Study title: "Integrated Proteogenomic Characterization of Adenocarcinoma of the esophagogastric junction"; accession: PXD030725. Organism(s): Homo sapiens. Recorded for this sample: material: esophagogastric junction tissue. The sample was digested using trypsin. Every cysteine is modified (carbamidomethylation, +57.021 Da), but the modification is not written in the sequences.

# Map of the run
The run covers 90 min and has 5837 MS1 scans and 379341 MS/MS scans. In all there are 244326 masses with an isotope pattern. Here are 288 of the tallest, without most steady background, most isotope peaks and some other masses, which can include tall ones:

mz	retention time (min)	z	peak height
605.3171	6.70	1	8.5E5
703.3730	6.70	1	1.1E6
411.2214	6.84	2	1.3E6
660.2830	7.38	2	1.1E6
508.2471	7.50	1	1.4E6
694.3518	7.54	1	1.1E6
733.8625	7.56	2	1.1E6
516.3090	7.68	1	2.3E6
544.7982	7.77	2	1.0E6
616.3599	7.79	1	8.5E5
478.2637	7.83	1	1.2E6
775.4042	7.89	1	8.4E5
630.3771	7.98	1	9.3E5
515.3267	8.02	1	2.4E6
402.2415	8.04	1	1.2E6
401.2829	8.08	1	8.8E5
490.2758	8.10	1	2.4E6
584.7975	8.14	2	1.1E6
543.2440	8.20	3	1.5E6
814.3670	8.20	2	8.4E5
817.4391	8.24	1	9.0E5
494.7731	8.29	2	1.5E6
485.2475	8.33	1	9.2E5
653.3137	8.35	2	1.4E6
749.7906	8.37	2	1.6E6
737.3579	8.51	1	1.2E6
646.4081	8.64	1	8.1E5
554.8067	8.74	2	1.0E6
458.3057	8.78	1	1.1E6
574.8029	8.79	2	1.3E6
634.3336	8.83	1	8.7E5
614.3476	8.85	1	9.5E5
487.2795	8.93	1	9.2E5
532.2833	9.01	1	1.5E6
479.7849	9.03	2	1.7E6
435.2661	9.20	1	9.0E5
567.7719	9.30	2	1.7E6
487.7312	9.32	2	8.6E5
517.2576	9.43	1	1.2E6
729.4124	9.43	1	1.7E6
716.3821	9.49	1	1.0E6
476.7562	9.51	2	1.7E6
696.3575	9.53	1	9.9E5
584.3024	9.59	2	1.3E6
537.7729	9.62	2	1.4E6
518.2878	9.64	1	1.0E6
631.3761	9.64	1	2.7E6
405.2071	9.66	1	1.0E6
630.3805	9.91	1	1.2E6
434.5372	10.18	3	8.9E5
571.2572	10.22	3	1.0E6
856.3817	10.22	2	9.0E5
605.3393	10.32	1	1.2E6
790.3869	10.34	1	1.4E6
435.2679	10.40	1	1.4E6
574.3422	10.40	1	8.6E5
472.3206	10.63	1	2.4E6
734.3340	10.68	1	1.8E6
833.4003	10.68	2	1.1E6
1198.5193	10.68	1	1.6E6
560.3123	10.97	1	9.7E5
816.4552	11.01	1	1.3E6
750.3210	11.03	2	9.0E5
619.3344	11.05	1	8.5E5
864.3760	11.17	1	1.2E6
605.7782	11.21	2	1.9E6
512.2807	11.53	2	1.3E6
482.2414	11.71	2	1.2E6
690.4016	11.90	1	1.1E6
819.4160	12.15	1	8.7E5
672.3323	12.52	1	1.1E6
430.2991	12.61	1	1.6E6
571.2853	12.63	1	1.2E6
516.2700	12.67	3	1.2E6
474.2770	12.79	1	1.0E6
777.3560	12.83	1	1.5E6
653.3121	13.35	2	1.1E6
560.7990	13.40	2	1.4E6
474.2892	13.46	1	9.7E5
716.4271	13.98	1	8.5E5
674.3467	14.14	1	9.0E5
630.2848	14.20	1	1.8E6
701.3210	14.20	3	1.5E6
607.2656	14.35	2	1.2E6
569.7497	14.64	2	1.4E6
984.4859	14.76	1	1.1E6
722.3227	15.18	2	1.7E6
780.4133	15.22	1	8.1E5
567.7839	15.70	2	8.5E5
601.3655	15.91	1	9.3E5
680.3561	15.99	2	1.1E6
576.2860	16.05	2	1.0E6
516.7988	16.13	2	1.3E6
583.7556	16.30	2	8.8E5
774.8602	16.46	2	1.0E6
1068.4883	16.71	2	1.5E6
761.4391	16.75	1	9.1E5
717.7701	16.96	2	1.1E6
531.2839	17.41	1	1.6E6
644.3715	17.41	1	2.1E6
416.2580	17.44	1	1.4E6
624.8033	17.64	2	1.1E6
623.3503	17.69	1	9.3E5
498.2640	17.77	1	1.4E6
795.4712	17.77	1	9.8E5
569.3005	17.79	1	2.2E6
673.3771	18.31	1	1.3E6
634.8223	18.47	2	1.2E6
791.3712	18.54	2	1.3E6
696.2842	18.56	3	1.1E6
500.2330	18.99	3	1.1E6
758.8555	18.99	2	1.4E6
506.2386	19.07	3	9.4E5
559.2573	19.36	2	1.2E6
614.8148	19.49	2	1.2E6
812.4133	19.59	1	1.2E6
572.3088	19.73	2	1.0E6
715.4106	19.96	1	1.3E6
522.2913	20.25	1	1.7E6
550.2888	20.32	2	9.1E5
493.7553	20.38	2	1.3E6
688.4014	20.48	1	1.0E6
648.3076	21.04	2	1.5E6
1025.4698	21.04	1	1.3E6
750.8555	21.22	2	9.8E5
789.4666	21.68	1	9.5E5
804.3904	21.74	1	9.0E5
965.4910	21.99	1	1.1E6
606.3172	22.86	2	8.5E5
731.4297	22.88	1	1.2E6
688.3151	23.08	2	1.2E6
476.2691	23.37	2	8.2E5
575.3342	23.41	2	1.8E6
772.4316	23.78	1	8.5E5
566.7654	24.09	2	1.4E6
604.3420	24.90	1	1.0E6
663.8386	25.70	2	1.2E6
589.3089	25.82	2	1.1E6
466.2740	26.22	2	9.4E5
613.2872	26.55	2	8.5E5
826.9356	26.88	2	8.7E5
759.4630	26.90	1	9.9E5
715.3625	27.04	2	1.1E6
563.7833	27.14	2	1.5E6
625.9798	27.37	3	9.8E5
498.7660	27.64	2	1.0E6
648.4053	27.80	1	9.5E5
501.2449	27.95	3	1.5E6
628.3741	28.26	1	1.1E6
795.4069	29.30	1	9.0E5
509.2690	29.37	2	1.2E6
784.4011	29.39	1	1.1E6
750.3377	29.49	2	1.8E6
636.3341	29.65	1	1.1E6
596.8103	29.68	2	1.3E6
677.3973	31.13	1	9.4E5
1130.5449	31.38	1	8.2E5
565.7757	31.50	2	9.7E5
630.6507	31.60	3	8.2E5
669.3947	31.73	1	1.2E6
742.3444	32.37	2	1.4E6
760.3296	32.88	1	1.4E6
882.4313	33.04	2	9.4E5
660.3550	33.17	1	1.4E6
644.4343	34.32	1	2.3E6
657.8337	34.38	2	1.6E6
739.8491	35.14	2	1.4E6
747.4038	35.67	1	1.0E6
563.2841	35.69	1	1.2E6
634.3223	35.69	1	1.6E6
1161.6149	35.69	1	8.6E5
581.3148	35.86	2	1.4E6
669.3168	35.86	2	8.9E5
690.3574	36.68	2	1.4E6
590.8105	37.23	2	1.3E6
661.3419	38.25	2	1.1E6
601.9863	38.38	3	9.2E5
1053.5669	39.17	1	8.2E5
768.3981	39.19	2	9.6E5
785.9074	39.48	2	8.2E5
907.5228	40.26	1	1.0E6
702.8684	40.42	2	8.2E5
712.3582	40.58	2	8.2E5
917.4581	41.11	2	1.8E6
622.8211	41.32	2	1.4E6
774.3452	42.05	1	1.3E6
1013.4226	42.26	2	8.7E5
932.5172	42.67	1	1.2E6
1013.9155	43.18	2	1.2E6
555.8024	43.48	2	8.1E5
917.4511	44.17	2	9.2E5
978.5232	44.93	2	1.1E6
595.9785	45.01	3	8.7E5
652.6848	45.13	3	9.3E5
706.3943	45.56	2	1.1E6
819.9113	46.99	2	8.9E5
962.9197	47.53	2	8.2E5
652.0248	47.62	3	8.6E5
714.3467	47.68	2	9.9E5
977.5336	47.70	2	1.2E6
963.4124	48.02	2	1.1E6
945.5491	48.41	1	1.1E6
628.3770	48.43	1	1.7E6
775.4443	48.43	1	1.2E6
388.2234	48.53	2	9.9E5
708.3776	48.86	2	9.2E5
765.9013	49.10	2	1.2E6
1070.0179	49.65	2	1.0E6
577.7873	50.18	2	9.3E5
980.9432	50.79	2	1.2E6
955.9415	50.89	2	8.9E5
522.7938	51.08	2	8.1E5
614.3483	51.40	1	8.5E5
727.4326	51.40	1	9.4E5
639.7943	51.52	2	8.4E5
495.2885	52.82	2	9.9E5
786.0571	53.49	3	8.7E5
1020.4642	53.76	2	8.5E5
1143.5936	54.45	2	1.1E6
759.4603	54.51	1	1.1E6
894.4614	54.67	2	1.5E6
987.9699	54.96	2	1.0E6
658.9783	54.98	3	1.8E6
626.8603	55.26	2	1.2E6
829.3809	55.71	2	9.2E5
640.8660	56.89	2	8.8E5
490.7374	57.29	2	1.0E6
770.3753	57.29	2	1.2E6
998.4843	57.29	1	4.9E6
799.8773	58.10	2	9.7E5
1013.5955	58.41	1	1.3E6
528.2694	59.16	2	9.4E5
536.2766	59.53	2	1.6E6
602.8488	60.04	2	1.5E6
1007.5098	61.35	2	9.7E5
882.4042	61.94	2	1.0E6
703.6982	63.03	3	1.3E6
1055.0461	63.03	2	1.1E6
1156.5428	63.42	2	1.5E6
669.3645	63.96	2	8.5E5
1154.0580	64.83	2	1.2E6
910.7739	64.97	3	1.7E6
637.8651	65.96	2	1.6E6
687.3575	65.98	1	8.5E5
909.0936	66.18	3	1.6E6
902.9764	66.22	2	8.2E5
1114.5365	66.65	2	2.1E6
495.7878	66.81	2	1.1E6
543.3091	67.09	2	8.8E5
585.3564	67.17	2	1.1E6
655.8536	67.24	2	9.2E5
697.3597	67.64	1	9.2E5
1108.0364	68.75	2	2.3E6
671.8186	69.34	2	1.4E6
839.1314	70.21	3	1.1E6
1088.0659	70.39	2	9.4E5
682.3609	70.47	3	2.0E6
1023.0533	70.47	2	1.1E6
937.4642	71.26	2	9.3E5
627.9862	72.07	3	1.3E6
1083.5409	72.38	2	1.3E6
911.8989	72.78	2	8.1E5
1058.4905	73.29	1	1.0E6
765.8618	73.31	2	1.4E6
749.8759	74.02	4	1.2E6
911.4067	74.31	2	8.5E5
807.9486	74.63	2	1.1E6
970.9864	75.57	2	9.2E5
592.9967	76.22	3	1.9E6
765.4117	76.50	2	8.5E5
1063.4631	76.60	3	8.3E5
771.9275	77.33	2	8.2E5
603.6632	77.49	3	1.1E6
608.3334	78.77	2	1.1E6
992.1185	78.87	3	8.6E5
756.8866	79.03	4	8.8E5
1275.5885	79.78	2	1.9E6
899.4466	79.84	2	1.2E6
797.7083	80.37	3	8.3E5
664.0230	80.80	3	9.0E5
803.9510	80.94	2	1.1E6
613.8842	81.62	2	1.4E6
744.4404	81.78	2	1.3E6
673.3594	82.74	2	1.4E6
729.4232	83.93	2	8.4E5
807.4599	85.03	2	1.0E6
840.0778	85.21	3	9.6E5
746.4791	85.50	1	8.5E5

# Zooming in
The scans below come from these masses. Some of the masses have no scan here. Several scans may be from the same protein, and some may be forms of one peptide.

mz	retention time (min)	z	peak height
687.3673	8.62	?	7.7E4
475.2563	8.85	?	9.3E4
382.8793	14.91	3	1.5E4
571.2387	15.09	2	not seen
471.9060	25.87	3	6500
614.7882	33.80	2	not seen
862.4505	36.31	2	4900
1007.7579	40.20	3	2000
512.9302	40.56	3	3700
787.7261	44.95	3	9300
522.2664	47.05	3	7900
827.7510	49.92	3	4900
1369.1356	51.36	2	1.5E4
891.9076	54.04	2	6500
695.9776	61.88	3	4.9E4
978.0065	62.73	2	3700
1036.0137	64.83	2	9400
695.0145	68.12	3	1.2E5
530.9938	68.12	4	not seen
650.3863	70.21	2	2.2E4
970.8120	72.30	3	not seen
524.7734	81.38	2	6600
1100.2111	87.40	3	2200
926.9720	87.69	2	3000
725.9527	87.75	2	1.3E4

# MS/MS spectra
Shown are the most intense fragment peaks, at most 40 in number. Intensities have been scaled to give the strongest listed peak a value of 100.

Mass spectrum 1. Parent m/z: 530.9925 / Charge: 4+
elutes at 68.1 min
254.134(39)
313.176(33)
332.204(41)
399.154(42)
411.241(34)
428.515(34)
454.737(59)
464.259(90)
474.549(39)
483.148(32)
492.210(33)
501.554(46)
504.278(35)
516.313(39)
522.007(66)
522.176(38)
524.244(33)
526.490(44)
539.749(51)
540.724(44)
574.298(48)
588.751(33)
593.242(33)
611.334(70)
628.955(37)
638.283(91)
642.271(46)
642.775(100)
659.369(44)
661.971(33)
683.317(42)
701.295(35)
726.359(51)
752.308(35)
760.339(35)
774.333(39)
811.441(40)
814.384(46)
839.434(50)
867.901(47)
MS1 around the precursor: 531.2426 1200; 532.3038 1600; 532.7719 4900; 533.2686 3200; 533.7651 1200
Shortlist:
- HVINFDLPSDIEEYVHR with a calcium ion in place of two protons (+37.947 Da); the site is not settled	good, 90%
Fragment matches: b3-H2O (332.204); y3 (411.241); b4 (464.259); y7^2 (492.210); precursor-H2O^4 (526.490); y8-H2O^2 (540.724); y4 (574.298); y9^2 (593.242); b5 (611.334); y15^3 (628.955); y16^3 (661.971); b12-NH3^2 (701.295); b6 (726.359); b13^2 (774.333); a7 (811.441); b7 (839.434)

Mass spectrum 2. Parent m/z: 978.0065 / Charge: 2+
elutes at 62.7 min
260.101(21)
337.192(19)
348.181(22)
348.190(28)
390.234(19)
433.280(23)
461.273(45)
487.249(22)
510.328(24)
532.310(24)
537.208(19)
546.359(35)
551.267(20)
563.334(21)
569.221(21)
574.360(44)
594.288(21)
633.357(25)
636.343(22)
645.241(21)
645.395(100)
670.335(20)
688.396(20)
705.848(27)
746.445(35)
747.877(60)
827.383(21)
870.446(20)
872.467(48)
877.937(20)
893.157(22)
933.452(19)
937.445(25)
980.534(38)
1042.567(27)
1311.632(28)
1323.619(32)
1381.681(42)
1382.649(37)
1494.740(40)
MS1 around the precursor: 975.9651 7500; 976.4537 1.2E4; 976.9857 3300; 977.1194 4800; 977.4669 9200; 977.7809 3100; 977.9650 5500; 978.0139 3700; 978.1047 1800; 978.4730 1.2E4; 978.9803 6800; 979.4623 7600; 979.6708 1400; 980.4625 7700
Shortlist: none found

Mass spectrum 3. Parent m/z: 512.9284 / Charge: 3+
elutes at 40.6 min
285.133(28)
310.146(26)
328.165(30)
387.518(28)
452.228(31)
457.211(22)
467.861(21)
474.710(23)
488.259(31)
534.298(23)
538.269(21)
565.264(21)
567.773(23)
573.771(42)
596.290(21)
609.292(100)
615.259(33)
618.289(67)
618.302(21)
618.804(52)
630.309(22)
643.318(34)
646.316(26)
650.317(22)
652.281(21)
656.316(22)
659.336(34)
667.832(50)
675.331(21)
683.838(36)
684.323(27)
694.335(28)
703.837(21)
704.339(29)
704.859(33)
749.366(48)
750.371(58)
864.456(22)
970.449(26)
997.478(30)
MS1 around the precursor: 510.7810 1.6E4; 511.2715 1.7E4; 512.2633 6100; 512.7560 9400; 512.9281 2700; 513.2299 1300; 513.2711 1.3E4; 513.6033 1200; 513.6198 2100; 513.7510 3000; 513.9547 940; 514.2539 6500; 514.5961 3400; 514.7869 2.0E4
Shortlist:
- GLSNHFQVNHTVAL	fair, 75%
- none of these	speculative, 25%
Fragment matches: b10^2 (567.773); b11-H2O^2 (609.292); b11^2 (618.302); b6 (656.316); b12^2 (667.832); y12-NH3^2 (675.331); y12^2 (683.838); b13-H2O^2 (694.335); y8-NH3 (864.456); b9 (997.478)

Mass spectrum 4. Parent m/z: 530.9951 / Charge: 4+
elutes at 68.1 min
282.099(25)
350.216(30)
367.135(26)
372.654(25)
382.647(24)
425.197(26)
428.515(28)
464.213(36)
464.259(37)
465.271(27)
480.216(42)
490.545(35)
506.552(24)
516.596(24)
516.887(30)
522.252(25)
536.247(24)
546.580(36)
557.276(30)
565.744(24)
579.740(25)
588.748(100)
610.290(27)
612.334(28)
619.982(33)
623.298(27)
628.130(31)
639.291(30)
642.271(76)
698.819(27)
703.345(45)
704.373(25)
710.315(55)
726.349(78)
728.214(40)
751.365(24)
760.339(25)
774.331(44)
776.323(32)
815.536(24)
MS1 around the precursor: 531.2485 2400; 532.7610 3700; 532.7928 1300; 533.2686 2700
Shortlist:
- HVINFDLPSDIEEYVHR with a calcium ion in place of two protons (+37.947 Da); the site is not settled	tentative, 40%
- none of these	tentative, 60%
Fragment matches: b3 (350.216); b4 (464.259); y4-NH3 (557.276); b10-H2O^2 (579.740); b10^2 (588.748); y5 (703.345); b6 (726.349); b13^2 (774.331)

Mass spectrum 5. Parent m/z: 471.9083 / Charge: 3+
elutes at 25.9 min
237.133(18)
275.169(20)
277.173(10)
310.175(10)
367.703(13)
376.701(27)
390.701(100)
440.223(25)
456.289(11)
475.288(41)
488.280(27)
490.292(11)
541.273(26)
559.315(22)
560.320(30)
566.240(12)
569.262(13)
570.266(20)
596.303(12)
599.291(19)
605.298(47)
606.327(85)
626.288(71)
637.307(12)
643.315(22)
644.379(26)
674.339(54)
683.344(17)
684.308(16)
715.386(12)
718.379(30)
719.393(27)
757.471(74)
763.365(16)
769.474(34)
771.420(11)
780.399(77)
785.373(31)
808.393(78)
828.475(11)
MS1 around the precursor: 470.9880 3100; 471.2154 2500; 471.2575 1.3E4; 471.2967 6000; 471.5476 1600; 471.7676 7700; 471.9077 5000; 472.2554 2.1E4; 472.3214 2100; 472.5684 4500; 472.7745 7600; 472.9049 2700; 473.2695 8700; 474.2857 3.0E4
Shortlist:
- RPGEEGT(-h2o)VMSLAGK	tentative, 40%
- none of these	tentative, 60%
Fragment matches: b2-NH3 (237.133); y3 (275.169); b4 (440.223); y5 (475.288); a5 (541.273); b5 (569.262); y6 (606.327); b6 (626.288); y8-NH3 (771.420); a8 (780.399); b8 (808.393)

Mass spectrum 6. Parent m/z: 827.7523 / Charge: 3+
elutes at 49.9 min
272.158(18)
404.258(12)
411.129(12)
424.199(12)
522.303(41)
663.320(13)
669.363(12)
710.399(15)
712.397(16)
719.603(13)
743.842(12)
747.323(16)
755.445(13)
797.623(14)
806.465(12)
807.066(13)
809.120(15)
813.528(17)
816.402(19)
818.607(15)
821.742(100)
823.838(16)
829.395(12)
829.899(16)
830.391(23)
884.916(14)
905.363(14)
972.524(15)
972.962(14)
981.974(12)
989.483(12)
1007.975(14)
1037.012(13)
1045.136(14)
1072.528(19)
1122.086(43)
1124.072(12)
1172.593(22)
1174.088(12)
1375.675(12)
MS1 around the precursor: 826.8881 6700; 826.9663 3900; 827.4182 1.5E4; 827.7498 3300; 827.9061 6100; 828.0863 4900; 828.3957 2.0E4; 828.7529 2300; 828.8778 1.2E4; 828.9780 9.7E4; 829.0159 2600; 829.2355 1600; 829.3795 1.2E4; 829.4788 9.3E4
Shortlist:
- HTVALSTIGESNYHFGVTYVGTK	fair, 75%
- none of these	speculative, 25%
Fragment matches: internal-TVA (272.158); y4 (404.258); b5 (522.303); precursor-H2O^3 (821.742); b15^2 (829.395); y15^2 (829.899); y19^2 (1037.012); y20^2 (1072.528); y21^2 (1122.086); y22^2 (1172.593)

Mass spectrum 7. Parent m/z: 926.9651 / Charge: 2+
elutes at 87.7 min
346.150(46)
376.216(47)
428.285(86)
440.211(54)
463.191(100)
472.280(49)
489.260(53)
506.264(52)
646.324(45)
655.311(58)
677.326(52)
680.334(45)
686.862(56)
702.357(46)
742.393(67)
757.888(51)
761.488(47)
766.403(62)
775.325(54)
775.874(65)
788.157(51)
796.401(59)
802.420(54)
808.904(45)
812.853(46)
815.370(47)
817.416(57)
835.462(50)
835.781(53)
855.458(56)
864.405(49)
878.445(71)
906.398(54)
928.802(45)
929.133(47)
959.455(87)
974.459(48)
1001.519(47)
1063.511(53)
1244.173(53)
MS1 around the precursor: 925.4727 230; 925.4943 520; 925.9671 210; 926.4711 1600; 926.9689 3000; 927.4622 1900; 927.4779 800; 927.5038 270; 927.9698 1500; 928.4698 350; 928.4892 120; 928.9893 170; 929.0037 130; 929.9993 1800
Shortlist:
- YTLNNWLATVTLGQAGM	tentative, 55%
- none of these	tentative, 45%
Fragment matches: y5 (463.191); y7 (677.326); b8-NH3 (959.455)

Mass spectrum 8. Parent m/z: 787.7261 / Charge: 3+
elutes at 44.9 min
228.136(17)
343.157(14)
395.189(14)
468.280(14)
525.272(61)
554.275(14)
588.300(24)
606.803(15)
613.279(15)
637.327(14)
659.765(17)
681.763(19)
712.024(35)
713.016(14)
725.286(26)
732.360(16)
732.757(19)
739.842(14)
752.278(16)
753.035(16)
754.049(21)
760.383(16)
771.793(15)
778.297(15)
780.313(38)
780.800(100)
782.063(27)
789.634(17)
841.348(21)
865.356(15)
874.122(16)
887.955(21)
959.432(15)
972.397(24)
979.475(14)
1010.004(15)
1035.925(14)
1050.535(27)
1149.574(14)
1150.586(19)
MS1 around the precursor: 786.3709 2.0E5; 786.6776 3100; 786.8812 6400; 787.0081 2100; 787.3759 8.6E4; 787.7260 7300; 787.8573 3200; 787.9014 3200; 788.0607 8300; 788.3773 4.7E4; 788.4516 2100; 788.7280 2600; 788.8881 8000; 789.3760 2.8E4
Shortlist:
- NLDAVHDITVAYPHNIPQSEK	good, 90%
Fragment matches: b2 (228.136); b3 (343.157); y9^2 (525.272); y5 (588.300); y10^2 (606.803); y19^3 (712.024); precursor-NH3^3 (782.063); b9 (979.475); y18^2 (1010.004); b11 (1149.574); b11 M+1 (1150.586)

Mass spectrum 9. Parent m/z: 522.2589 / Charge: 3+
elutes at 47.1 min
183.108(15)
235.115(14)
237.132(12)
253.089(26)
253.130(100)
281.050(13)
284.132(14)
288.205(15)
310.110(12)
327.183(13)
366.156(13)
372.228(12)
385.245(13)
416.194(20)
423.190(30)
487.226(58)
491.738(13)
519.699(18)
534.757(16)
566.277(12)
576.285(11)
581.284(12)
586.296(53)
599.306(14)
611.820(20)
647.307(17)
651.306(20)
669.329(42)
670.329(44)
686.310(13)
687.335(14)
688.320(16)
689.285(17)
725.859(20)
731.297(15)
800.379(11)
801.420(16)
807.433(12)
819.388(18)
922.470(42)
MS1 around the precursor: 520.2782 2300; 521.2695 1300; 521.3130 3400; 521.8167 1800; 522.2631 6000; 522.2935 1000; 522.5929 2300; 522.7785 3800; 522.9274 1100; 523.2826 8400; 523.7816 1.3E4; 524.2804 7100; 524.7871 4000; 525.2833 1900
Shortlist:
- NLDAVHDITVAYPH	firm, 99%
Fragment matches: y2 (253.130); internal-ITVA (385.245); y3 (416.194); y4 (487.226); y10^2 (576.285); y5 (586.296); y11^2 (611.820); y12^2 (669.329); y6 (687.335); y13^2 (725.859)

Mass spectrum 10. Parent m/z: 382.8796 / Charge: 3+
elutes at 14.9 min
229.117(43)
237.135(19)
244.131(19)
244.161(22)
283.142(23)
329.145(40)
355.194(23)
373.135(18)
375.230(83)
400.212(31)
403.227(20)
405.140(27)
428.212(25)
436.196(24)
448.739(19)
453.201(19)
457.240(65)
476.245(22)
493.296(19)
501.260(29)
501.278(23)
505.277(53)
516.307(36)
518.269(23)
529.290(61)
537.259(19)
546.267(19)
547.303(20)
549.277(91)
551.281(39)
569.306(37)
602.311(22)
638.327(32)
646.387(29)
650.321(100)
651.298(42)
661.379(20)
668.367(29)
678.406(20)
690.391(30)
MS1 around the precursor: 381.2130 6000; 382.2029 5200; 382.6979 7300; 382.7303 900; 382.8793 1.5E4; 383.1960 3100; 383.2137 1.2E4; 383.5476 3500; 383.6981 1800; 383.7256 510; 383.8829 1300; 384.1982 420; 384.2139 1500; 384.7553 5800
Shortlist:
- INTATTVADLK	tentative, 40%
- none of these	tentative, 60%
Fragment matches: y3 (375.230); b4 (400.212); b5 (501.260); b6 (602.311); y6 (646.387)

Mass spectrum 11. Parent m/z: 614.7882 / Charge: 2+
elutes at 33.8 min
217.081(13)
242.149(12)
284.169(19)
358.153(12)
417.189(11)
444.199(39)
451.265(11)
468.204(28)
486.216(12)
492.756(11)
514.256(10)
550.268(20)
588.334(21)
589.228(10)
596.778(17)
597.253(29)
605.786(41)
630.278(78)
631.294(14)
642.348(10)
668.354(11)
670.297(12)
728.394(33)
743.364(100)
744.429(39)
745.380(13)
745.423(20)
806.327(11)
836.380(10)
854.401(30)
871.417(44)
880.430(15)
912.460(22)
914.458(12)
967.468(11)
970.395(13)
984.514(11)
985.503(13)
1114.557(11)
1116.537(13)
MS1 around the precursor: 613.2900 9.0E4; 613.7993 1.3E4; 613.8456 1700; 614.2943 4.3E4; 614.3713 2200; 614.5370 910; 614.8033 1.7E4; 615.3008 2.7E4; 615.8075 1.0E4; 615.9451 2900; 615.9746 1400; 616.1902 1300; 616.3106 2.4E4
Shortlist:
- EDLQLWCHK	firm, 99%
Fragment matches: a2 (217.081); internal-LQ (242.149); y2 (284.169); y3 (444.199); b4-H2O (468.204); b4 (486.216); y7^2 (492.756); y8^2 (550.268); internal-LWCH (597.253); precursor-H2O^2 (605.786); y4 (630.278); y5 (743.364); y6-NH3 (854.401); y6 (871.417); y7-NH3 (967.468)

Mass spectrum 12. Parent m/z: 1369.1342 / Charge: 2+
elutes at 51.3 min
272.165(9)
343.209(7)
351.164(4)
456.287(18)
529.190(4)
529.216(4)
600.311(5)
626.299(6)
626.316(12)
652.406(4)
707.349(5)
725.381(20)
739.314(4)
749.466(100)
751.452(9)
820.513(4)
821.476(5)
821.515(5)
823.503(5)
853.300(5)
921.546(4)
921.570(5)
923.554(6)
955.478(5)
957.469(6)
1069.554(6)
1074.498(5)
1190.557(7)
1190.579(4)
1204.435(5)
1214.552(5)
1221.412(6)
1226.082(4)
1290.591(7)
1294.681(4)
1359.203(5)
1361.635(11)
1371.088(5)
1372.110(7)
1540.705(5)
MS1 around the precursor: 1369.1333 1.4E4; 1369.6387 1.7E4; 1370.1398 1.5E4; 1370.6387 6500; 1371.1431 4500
Shortlist:
- GTEAPAVVTEEEDDDEETAPPVIAPR	good, 90%
Fragment matches: y3 (343.209); y4 (456.287); b7 (626.316); y6 (652.406); b8 (725.381); y7 (749.466); y8 (820.513); y9 (921.546); b10 (955.478); y12 (1294.681)

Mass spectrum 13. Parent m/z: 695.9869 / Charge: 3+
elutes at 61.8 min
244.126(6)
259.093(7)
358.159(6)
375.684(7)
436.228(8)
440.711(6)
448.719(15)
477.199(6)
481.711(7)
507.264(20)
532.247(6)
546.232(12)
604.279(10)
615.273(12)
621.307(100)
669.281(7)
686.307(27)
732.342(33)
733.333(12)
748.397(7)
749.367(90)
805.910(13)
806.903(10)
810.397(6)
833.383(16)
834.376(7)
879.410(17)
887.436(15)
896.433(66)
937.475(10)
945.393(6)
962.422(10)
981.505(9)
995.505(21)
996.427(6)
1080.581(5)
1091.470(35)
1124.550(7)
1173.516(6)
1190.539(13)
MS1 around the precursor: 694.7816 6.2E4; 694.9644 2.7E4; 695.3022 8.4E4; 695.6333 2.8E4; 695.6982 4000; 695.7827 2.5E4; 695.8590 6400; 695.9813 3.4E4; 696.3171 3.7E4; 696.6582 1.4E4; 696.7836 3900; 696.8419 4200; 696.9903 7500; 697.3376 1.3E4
Shortlist:
- DKNEQAFEEVFQNANFR	firm, 99%
Fragment matches: b2 (244.126); internal-EE (259.093); internal-EEV (358.159); y3 (436.228); y7^2 (448.719); internal-AFEE (477.199); b8^2 (481.711); y4 (507.264); b9^2 (546.232); y5-NH3 (604.279); b5 (615.273); y5 (621.307); b6-NH3 (669.281); b6 (686.307); y6-NH3 (732.342); b12^2 (733.333); y6 (749.367); b7 (833.383); y7-NH3 (879.410); y7 (896.433); b8-NH3 (945.393); b8 (962.422); y8 (995.505); b9 (1091.470); y9 (1124.550); b10-NH3 (1173.516); b10 (1190.539)

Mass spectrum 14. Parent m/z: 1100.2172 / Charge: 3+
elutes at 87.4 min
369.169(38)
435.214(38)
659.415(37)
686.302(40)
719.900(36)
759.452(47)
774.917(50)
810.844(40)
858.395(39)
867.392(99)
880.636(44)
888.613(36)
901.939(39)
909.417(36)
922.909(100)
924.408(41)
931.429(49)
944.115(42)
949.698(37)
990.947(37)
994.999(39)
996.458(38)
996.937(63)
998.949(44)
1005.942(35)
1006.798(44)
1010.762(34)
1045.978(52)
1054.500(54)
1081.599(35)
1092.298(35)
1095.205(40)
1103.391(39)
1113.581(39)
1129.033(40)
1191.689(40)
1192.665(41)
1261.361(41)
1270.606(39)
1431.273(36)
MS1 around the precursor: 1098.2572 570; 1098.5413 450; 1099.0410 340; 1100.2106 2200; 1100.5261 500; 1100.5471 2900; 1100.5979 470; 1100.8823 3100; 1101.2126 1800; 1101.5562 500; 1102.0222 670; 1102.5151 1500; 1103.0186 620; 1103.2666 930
Shortlist:
- EIYTHVTCATDTNNIQFVFDAVTDVIIAK	tentative, 60%
- none of these	tentative, 40%
Fragment matches: y7 (759.452); y14-NH3^2 (774.917); b14^2 (810.844); b15-H2O^2 (858.395); b15^2 (867.392); b16-NH3^2 (922.909); b16^2 (931.429); b17-NH3^2 (996.458); b18-NH3^2 (1045.978); b18^2 (1054.500); b22^2 (1270.606)

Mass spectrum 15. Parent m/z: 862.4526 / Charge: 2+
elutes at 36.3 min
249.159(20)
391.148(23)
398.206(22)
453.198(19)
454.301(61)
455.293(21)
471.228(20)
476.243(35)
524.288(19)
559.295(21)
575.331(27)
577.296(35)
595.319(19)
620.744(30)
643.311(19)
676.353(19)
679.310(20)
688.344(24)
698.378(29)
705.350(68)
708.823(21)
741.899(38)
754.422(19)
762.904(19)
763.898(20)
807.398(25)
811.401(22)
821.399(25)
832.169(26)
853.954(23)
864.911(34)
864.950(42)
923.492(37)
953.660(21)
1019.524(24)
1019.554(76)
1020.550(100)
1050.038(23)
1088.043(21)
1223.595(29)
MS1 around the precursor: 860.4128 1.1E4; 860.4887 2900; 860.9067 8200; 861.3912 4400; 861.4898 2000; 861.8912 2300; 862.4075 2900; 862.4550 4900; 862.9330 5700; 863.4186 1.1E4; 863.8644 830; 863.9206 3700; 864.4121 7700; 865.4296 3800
Shortlist:
- AQLYTQPPGEGQPPLK	good, 90%
Fragment matches: y4 (454.301); b4 (476.243); b5-H2O (559.295); b5 (577.296); b6 (705.350); y14^2 (762.904); precursor-NH3^2 (853.954); y10 (1019.554)

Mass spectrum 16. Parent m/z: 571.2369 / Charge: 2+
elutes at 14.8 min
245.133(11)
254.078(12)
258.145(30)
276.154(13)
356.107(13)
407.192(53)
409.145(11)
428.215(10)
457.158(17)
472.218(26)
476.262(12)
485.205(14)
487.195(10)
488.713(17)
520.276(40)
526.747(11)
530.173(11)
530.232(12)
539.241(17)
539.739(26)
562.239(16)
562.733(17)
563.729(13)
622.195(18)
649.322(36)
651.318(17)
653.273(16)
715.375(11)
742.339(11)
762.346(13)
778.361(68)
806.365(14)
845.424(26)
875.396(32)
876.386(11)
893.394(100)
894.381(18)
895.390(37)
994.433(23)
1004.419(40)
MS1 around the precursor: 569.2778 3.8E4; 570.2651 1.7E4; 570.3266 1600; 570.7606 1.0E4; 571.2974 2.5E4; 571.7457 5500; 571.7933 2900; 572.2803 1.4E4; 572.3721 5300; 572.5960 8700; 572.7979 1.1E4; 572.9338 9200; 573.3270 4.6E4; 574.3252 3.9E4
Shortlist:
- M(ox)TDEEIMEK	firm, 99%
Fragment matches: y2-H2O (258.145); y2 (276.154); y3 (407.192); y8-H2O^2 (488.713); y4 (520.276); precursor-CH4SO^2 (539.241); precursor-H2O^2 (562.239); precursor-NH3^2 (562.733); b5 (622.195); y5 (649.322); y6 (778.361); y7 (893.394); y8 (994.433)

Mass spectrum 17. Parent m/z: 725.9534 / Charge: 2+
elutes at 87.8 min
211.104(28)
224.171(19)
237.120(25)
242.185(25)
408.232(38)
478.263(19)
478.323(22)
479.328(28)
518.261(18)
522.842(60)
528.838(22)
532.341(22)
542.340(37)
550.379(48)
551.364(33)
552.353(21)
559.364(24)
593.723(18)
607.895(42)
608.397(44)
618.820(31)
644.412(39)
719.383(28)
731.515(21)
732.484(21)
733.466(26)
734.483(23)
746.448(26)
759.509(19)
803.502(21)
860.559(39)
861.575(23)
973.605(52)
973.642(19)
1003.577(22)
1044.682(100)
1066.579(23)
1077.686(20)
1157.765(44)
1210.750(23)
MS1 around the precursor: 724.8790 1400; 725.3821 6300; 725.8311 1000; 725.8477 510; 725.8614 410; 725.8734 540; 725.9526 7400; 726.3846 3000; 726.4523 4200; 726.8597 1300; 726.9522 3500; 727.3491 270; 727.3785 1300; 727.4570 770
Shortlist:
- KLPPLPLTLALGAF	firm, 99%
Fragment matches: y2 (237.120); b2 (242.185); y5 (478.263); b9-H2O^2 (478.323); b10^2 (522.842); b5-NH3 (532.341); b12^2 (607.895); b12^2 M+1 (608.397); a7 (731.515); b7 (759.509); b8 (860.559); b9 (973.642); b10 (1044.682); b11 (1157.765)

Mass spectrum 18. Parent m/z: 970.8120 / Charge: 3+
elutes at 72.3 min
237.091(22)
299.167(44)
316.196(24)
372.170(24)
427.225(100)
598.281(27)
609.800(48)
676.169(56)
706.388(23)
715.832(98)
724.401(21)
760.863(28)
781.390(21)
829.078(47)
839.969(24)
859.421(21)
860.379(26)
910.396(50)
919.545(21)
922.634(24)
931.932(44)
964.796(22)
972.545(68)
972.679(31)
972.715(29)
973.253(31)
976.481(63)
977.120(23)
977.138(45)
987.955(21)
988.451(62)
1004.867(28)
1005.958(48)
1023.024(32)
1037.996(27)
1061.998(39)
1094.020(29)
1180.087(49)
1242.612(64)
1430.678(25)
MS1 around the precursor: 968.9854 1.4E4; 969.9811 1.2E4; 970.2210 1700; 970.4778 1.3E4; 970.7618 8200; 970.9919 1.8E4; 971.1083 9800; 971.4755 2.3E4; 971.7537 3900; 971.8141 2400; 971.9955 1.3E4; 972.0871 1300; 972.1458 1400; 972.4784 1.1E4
Shortlist:
- VAQQPLSLVGCEVVPDPSPDHLYSFR	tentative, 60%
- none of these	tentative, 40%
Fragment matches: b3 (299.167); b4 (427.225); y10^2 (609.800); b7-H2O (706.388); y12^2 (715.832); b7 (724.401); y17^2 (987.955); y19^2 (1094.020); y22^2 (1242.612); y12 (1430.678)

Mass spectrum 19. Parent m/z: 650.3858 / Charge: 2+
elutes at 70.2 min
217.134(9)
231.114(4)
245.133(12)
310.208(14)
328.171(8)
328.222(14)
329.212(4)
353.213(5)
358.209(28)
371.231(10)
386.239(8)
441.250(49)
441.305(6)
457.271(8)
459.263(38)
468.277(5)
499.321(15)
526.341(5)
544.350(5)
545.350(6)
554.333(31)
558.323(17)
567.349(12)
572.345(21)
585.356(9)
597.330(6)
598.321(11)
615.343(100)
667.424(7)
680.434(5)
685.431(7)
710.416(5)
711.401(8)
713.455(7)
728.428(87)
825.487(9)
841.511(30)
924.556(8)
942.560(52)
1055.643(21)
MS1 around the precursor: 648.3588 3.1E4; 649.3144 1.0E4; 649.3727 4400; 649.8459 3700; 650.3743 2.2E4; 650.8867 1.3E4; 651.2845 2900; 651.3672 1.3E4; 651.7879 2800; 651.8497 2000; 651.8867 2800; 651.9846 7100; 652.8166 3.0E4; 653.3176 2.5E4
Shortlist:
- VKASSVGVLSPQK	good, 90%
Fragment matches: b4 (386.239); y4-H2O (441.250); b6-H2O (554.333); b6 (572.345); b8-H2O (710.416); b8-NH3 (711.401); b8 (728.428); b9 (841.511)

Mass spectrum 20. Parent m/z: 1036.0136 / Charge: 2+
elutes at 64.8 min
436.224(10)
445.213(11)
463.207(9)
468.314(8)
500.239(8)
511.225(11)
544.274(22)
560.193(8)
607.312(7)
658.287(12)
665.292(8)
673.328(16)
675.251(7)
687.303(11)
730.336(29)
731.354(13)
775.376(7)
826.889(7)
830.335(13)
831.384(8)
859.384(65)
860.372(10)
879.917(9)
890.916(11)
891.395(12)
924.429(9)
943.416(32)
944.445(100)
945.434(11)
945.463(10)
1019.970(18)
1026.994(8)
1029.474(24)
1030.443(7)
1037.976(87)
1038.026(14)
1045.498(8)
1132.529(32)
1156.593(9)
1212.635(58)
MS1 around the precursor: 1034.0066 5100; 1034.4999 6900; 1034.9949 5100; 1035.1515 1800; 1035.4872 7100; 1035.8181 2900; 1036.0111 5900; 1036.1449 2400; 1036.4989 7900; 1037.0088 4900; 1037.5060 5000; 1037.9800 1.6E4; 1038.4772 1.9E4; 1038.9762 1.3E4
Shortlist:
- AIEMVEGEPPYLNENPLR	fair, 65%
- none of these	speculative, 35%
Fragment matches: b4 (445.213); b5 (544.274); b6 (673.328); b7 (730.336); a8 (831.384); b8 (859.384); precursor-H2O^2 (1026.994); y10 (1212.635)

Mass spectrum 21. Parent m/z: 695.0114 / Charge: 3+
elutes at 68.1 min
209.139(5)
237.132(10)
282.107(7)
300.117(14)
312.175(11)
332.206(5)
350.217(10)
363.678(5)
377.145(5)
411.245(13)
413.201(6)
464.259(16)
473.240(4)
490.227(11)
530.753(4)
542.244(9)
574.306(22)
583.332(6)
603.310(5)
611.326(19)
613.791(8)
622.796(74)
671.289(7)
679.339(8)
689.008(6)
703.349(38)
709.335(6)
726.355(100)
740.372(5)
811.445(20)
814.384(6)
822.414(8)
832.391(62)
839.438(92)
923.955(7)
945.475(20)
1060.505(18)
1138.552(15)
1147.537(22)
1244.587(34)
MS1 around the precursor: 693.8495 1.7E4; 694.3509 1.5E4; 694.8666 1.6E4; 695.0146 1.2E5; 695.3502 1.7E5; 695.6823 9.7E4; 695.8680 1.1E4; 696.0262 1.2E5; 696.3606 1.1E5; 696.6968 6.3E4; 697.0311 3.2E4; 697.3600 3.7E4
Against scan 1, this peptide measures about 37.93 Da lighter. Recurring here: scan 1's b4, b5, b6, b7, y3 and y4. Shifted by that mass, divided by the ion's charge: scan 1's y7^2 to 473.240.
Shortlist:
- HVINFDLPSDIEEYVHR	firm, 99%
Fragment matches: a2 (209.139); b2 (237.132); internal-PSD-H2O (282.107); internal-PSD (300.117); y2 (312.175); b3-H2O (332.206); b3 (350.217); b6^2 (363.678); internal-NFD (377.145); y3 (411.245); internal-DLPS (413.201); b4 (464.259); y7^2 (473.240); internal-INFD (490.227); y8^2 (530.753); internal-PSDIE (542.244); y4 (574.306); a5 (583.332); b5 (611.326); y10-H2O^2 (613.791); y10^2 (622.796); internal-PSDIEE (671.289); y11^2 (679.339); precursor-H2O^3 (689.008); y5 (703.349); b6-NH3 (709.335); b6 (726.355); a7 (811.445); y6-H2O (814.384); b7-NH3 (822.414); y6 (832.391); b7 (839.438); y15^2 (923.955); y7 (945.475); y8 (1060.505); b10 (1138.552); y9 (1147.537); y10 (1244.587)

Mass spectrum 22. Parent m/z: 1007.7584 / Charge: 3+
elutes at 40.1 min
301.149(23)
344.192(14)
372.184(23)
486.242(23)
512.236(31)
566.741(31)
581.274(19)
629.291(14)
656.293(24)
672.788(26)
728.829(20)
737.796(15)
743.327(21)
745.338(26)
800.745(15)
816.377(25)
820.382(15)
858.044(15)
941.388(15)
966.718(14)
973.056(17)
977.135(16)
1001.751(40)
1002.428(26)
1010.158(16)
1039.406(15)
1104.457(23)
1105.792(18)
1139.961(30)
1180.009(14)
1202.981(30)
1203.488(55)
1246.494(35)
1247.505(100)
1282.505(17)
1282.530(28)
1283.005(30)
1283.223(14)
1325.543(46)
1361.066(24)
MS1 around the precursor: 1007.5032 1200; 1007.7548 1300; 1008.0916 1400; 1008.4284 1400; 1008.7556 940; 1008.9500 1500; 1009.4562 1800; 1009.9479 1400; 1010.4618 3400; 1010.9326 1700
Shortlist:
- GAATASASGAAEDGACGCLPNPGTFEECHR	good, 90%
Fragment matches: b4 (301.149); a5 (344.192); b5 (372.184); b7-H2O (512.236); y9^2 (566.741); b9-H2O (656.293); y12^2 (728.829); b10 (745.338); b11 (816.377); y27^3 (941.388); precursor-H2O^3 (1001.751); y22^2 (1202.981); y22^2 M+1 (1203.488); y23^2 (1246.494); y25^2 (1325.543); y26^2 (1361.066)

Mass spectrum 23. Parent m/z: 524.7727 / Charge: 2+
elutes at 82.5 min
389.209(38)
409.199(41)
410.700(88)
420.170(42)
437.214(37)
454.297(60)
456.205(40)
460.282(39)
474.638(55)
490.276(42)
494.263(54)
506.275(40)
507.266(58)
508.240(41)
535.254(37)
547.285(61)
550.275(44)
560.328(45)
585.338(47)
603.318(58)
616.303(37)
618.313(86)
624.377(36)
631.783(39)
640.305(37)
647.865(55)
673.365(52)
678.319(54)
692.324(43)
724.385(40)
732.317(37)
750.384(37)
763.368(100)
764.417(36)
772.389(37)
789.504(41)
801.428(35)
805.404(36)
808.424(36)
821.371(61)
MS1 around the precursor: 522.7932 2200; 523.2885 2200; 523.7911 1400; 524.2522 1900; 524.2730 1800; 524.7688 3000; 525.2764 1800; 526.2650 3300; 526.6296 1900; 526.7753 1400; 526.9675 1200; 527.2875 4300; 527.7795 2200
Shortlist: none found

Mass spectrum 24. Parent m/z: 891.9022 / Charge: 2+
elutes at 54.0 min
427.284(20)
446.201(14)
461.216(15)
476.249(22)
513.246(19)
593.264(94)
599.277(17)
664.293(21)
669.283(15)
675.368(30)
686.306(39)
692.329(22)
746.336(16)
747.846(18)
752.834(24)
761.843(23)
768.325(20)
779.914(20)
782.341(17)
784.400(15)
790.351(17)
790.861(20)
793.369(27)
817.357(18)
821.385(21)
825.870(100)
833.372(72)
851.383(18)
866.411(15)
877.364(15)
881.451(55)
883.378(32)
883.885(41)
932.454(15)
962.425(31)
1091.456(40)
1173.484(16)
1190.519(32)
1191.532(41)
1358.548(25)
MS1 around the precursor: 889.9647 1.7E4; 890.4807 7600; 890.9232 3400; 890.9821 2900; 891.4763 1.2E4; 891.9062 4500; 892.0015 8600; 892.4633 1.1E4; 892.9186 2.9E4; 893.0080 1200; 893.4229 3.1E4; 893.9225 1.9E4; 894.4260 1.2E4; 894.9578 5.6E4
Compared with scan 13, the neutral mass is about 303.15 Da lighter. The peaks in common include scan 13's b6, b7, b8, b9 and b10. Shifted by that mass: that scan's y9 to 821.385 (y7 here).
Shortlist:
- DKNEQAFEEVFQNAN	firm, 99%
Fragment matches: y4 (446.201); y5 (593.264); b6-NH3 (669.283); b6 (686.306); y6 (692.329); b13^2 (790.351); b14-NH3^2 (817.357); y7 (821.385); b14^2 (825.870); b7 (833.372); precursor-NH3^2 (883.378); precursor-NH3^2 M+1 (883.885); b8 (962.425); b9 (1091.456); b10-NH3 (1173.484); b10 (1190.519); b10 M+1 (1191.532)

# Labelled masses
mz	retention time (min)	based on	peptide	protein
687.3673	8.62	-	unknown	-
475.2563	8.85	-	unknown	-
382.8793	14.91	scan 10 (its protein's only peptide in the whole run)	INTATTVADLK (only a guess)	G2E3, if the peptide is right (rests on one peptide)
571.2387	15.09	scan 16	M(ox)TDEEIMEK	PAK2
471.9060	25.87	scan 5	RPGEEGT(-h2o)VMSLAGK (only a guess)	TOMM40, if the peptide is right
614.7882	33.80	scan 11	EDLQLWCHK	LCLAT1
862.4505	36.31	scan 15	AQLYTQPPGEGQPPLK	FAM83E
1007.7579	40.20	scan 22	GAATASASGAAEDGACGCLPNPGTFEECHR	TOMM40
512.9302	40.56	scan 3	GLSNHFQVNHTVAL (uncertain)	TOMM40, if the peptide is right
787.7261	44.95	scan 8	NLDAVHDITVAYPHNIPQSEK	LCLAT1
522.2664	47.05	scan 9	NLDAVHDITVAYPH	LCLAT1
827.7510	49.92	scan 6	HTVALSTIGESNYHFGVTYVGTK (uncertain)	TOMM40, if the peptide is right
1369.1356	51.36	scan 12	GTEAPAVVTEEEDDDEETAPPVIAPR	PAK2
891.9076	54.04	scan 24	DKNEQAFEEVFQNAN	RPA1
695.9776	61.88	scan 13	DKNEQAFEEVFQNANFR	RPA1
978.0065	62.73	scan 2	unknown	-
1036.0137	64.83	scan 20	AIEMVEGEPPYLNENPLR (uncertain)	PAK2 (or a close relative), if the peptide is right
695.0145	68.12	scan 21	HVINFDLPSDIEEYVHR	DDX3X (or a close relative)
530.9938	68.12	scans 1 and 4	HVINFDLPSDIEEYVHR with a calcium ion in place of two protons (+37.947 Da) (unlocalised)	DDX3X (or a close relative)
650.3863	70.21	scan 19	VKASSVGVLSPQK	HMGXB4
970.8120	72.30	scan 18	VAQQPLSLVGCEVVPDPSPDHLYSFR (uncertain)	AFAP1L2, if the peptide is right
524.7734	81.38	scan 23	unknown	-
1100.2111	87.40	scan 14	EIYTHVTCATDTNNIQFVFDAVTDVIIAK (uncertain)	a variant or close relative of GNAO1, if the peptide is right
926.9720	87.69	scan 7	YTLNNWLATVTLGQAGM (uncertain)	TOMM40, if the peptide is right
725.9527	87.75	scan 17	KLPPLPLTLALGAF	TOMM40

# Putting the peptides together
- Scans 8, 9 and 11: 3 peptides of Lysocardiolipin acyltransferase 1 (LCLAT1, Q6UWP7). These scans cover residues 250-270 and 298-306 of its 414 residues.
- Scans 12 and 16: 2 peptides of Serine/threonine-protein kinase PAK 2 (PAK2, Q13177). These scans cover residues 161-186 and 227-235 of its 524 residues. Scan 20 may belong here too.
- Scans 13 and 24: 2 peptides of Replication protein A 70 kDa DNA-binding subunit (RPA1, P27694). These scans cover residues 552-568 of its 616 residues.
- Scans 17 and 22: 2 peptides of Mitochondrial import receptor subunit TOM40 homolog (TOMM40, O96008). These scans cover residues 59-88 and 331-344 of its 361 residues. Scans 3, 5, 6 and 7 may belong here too.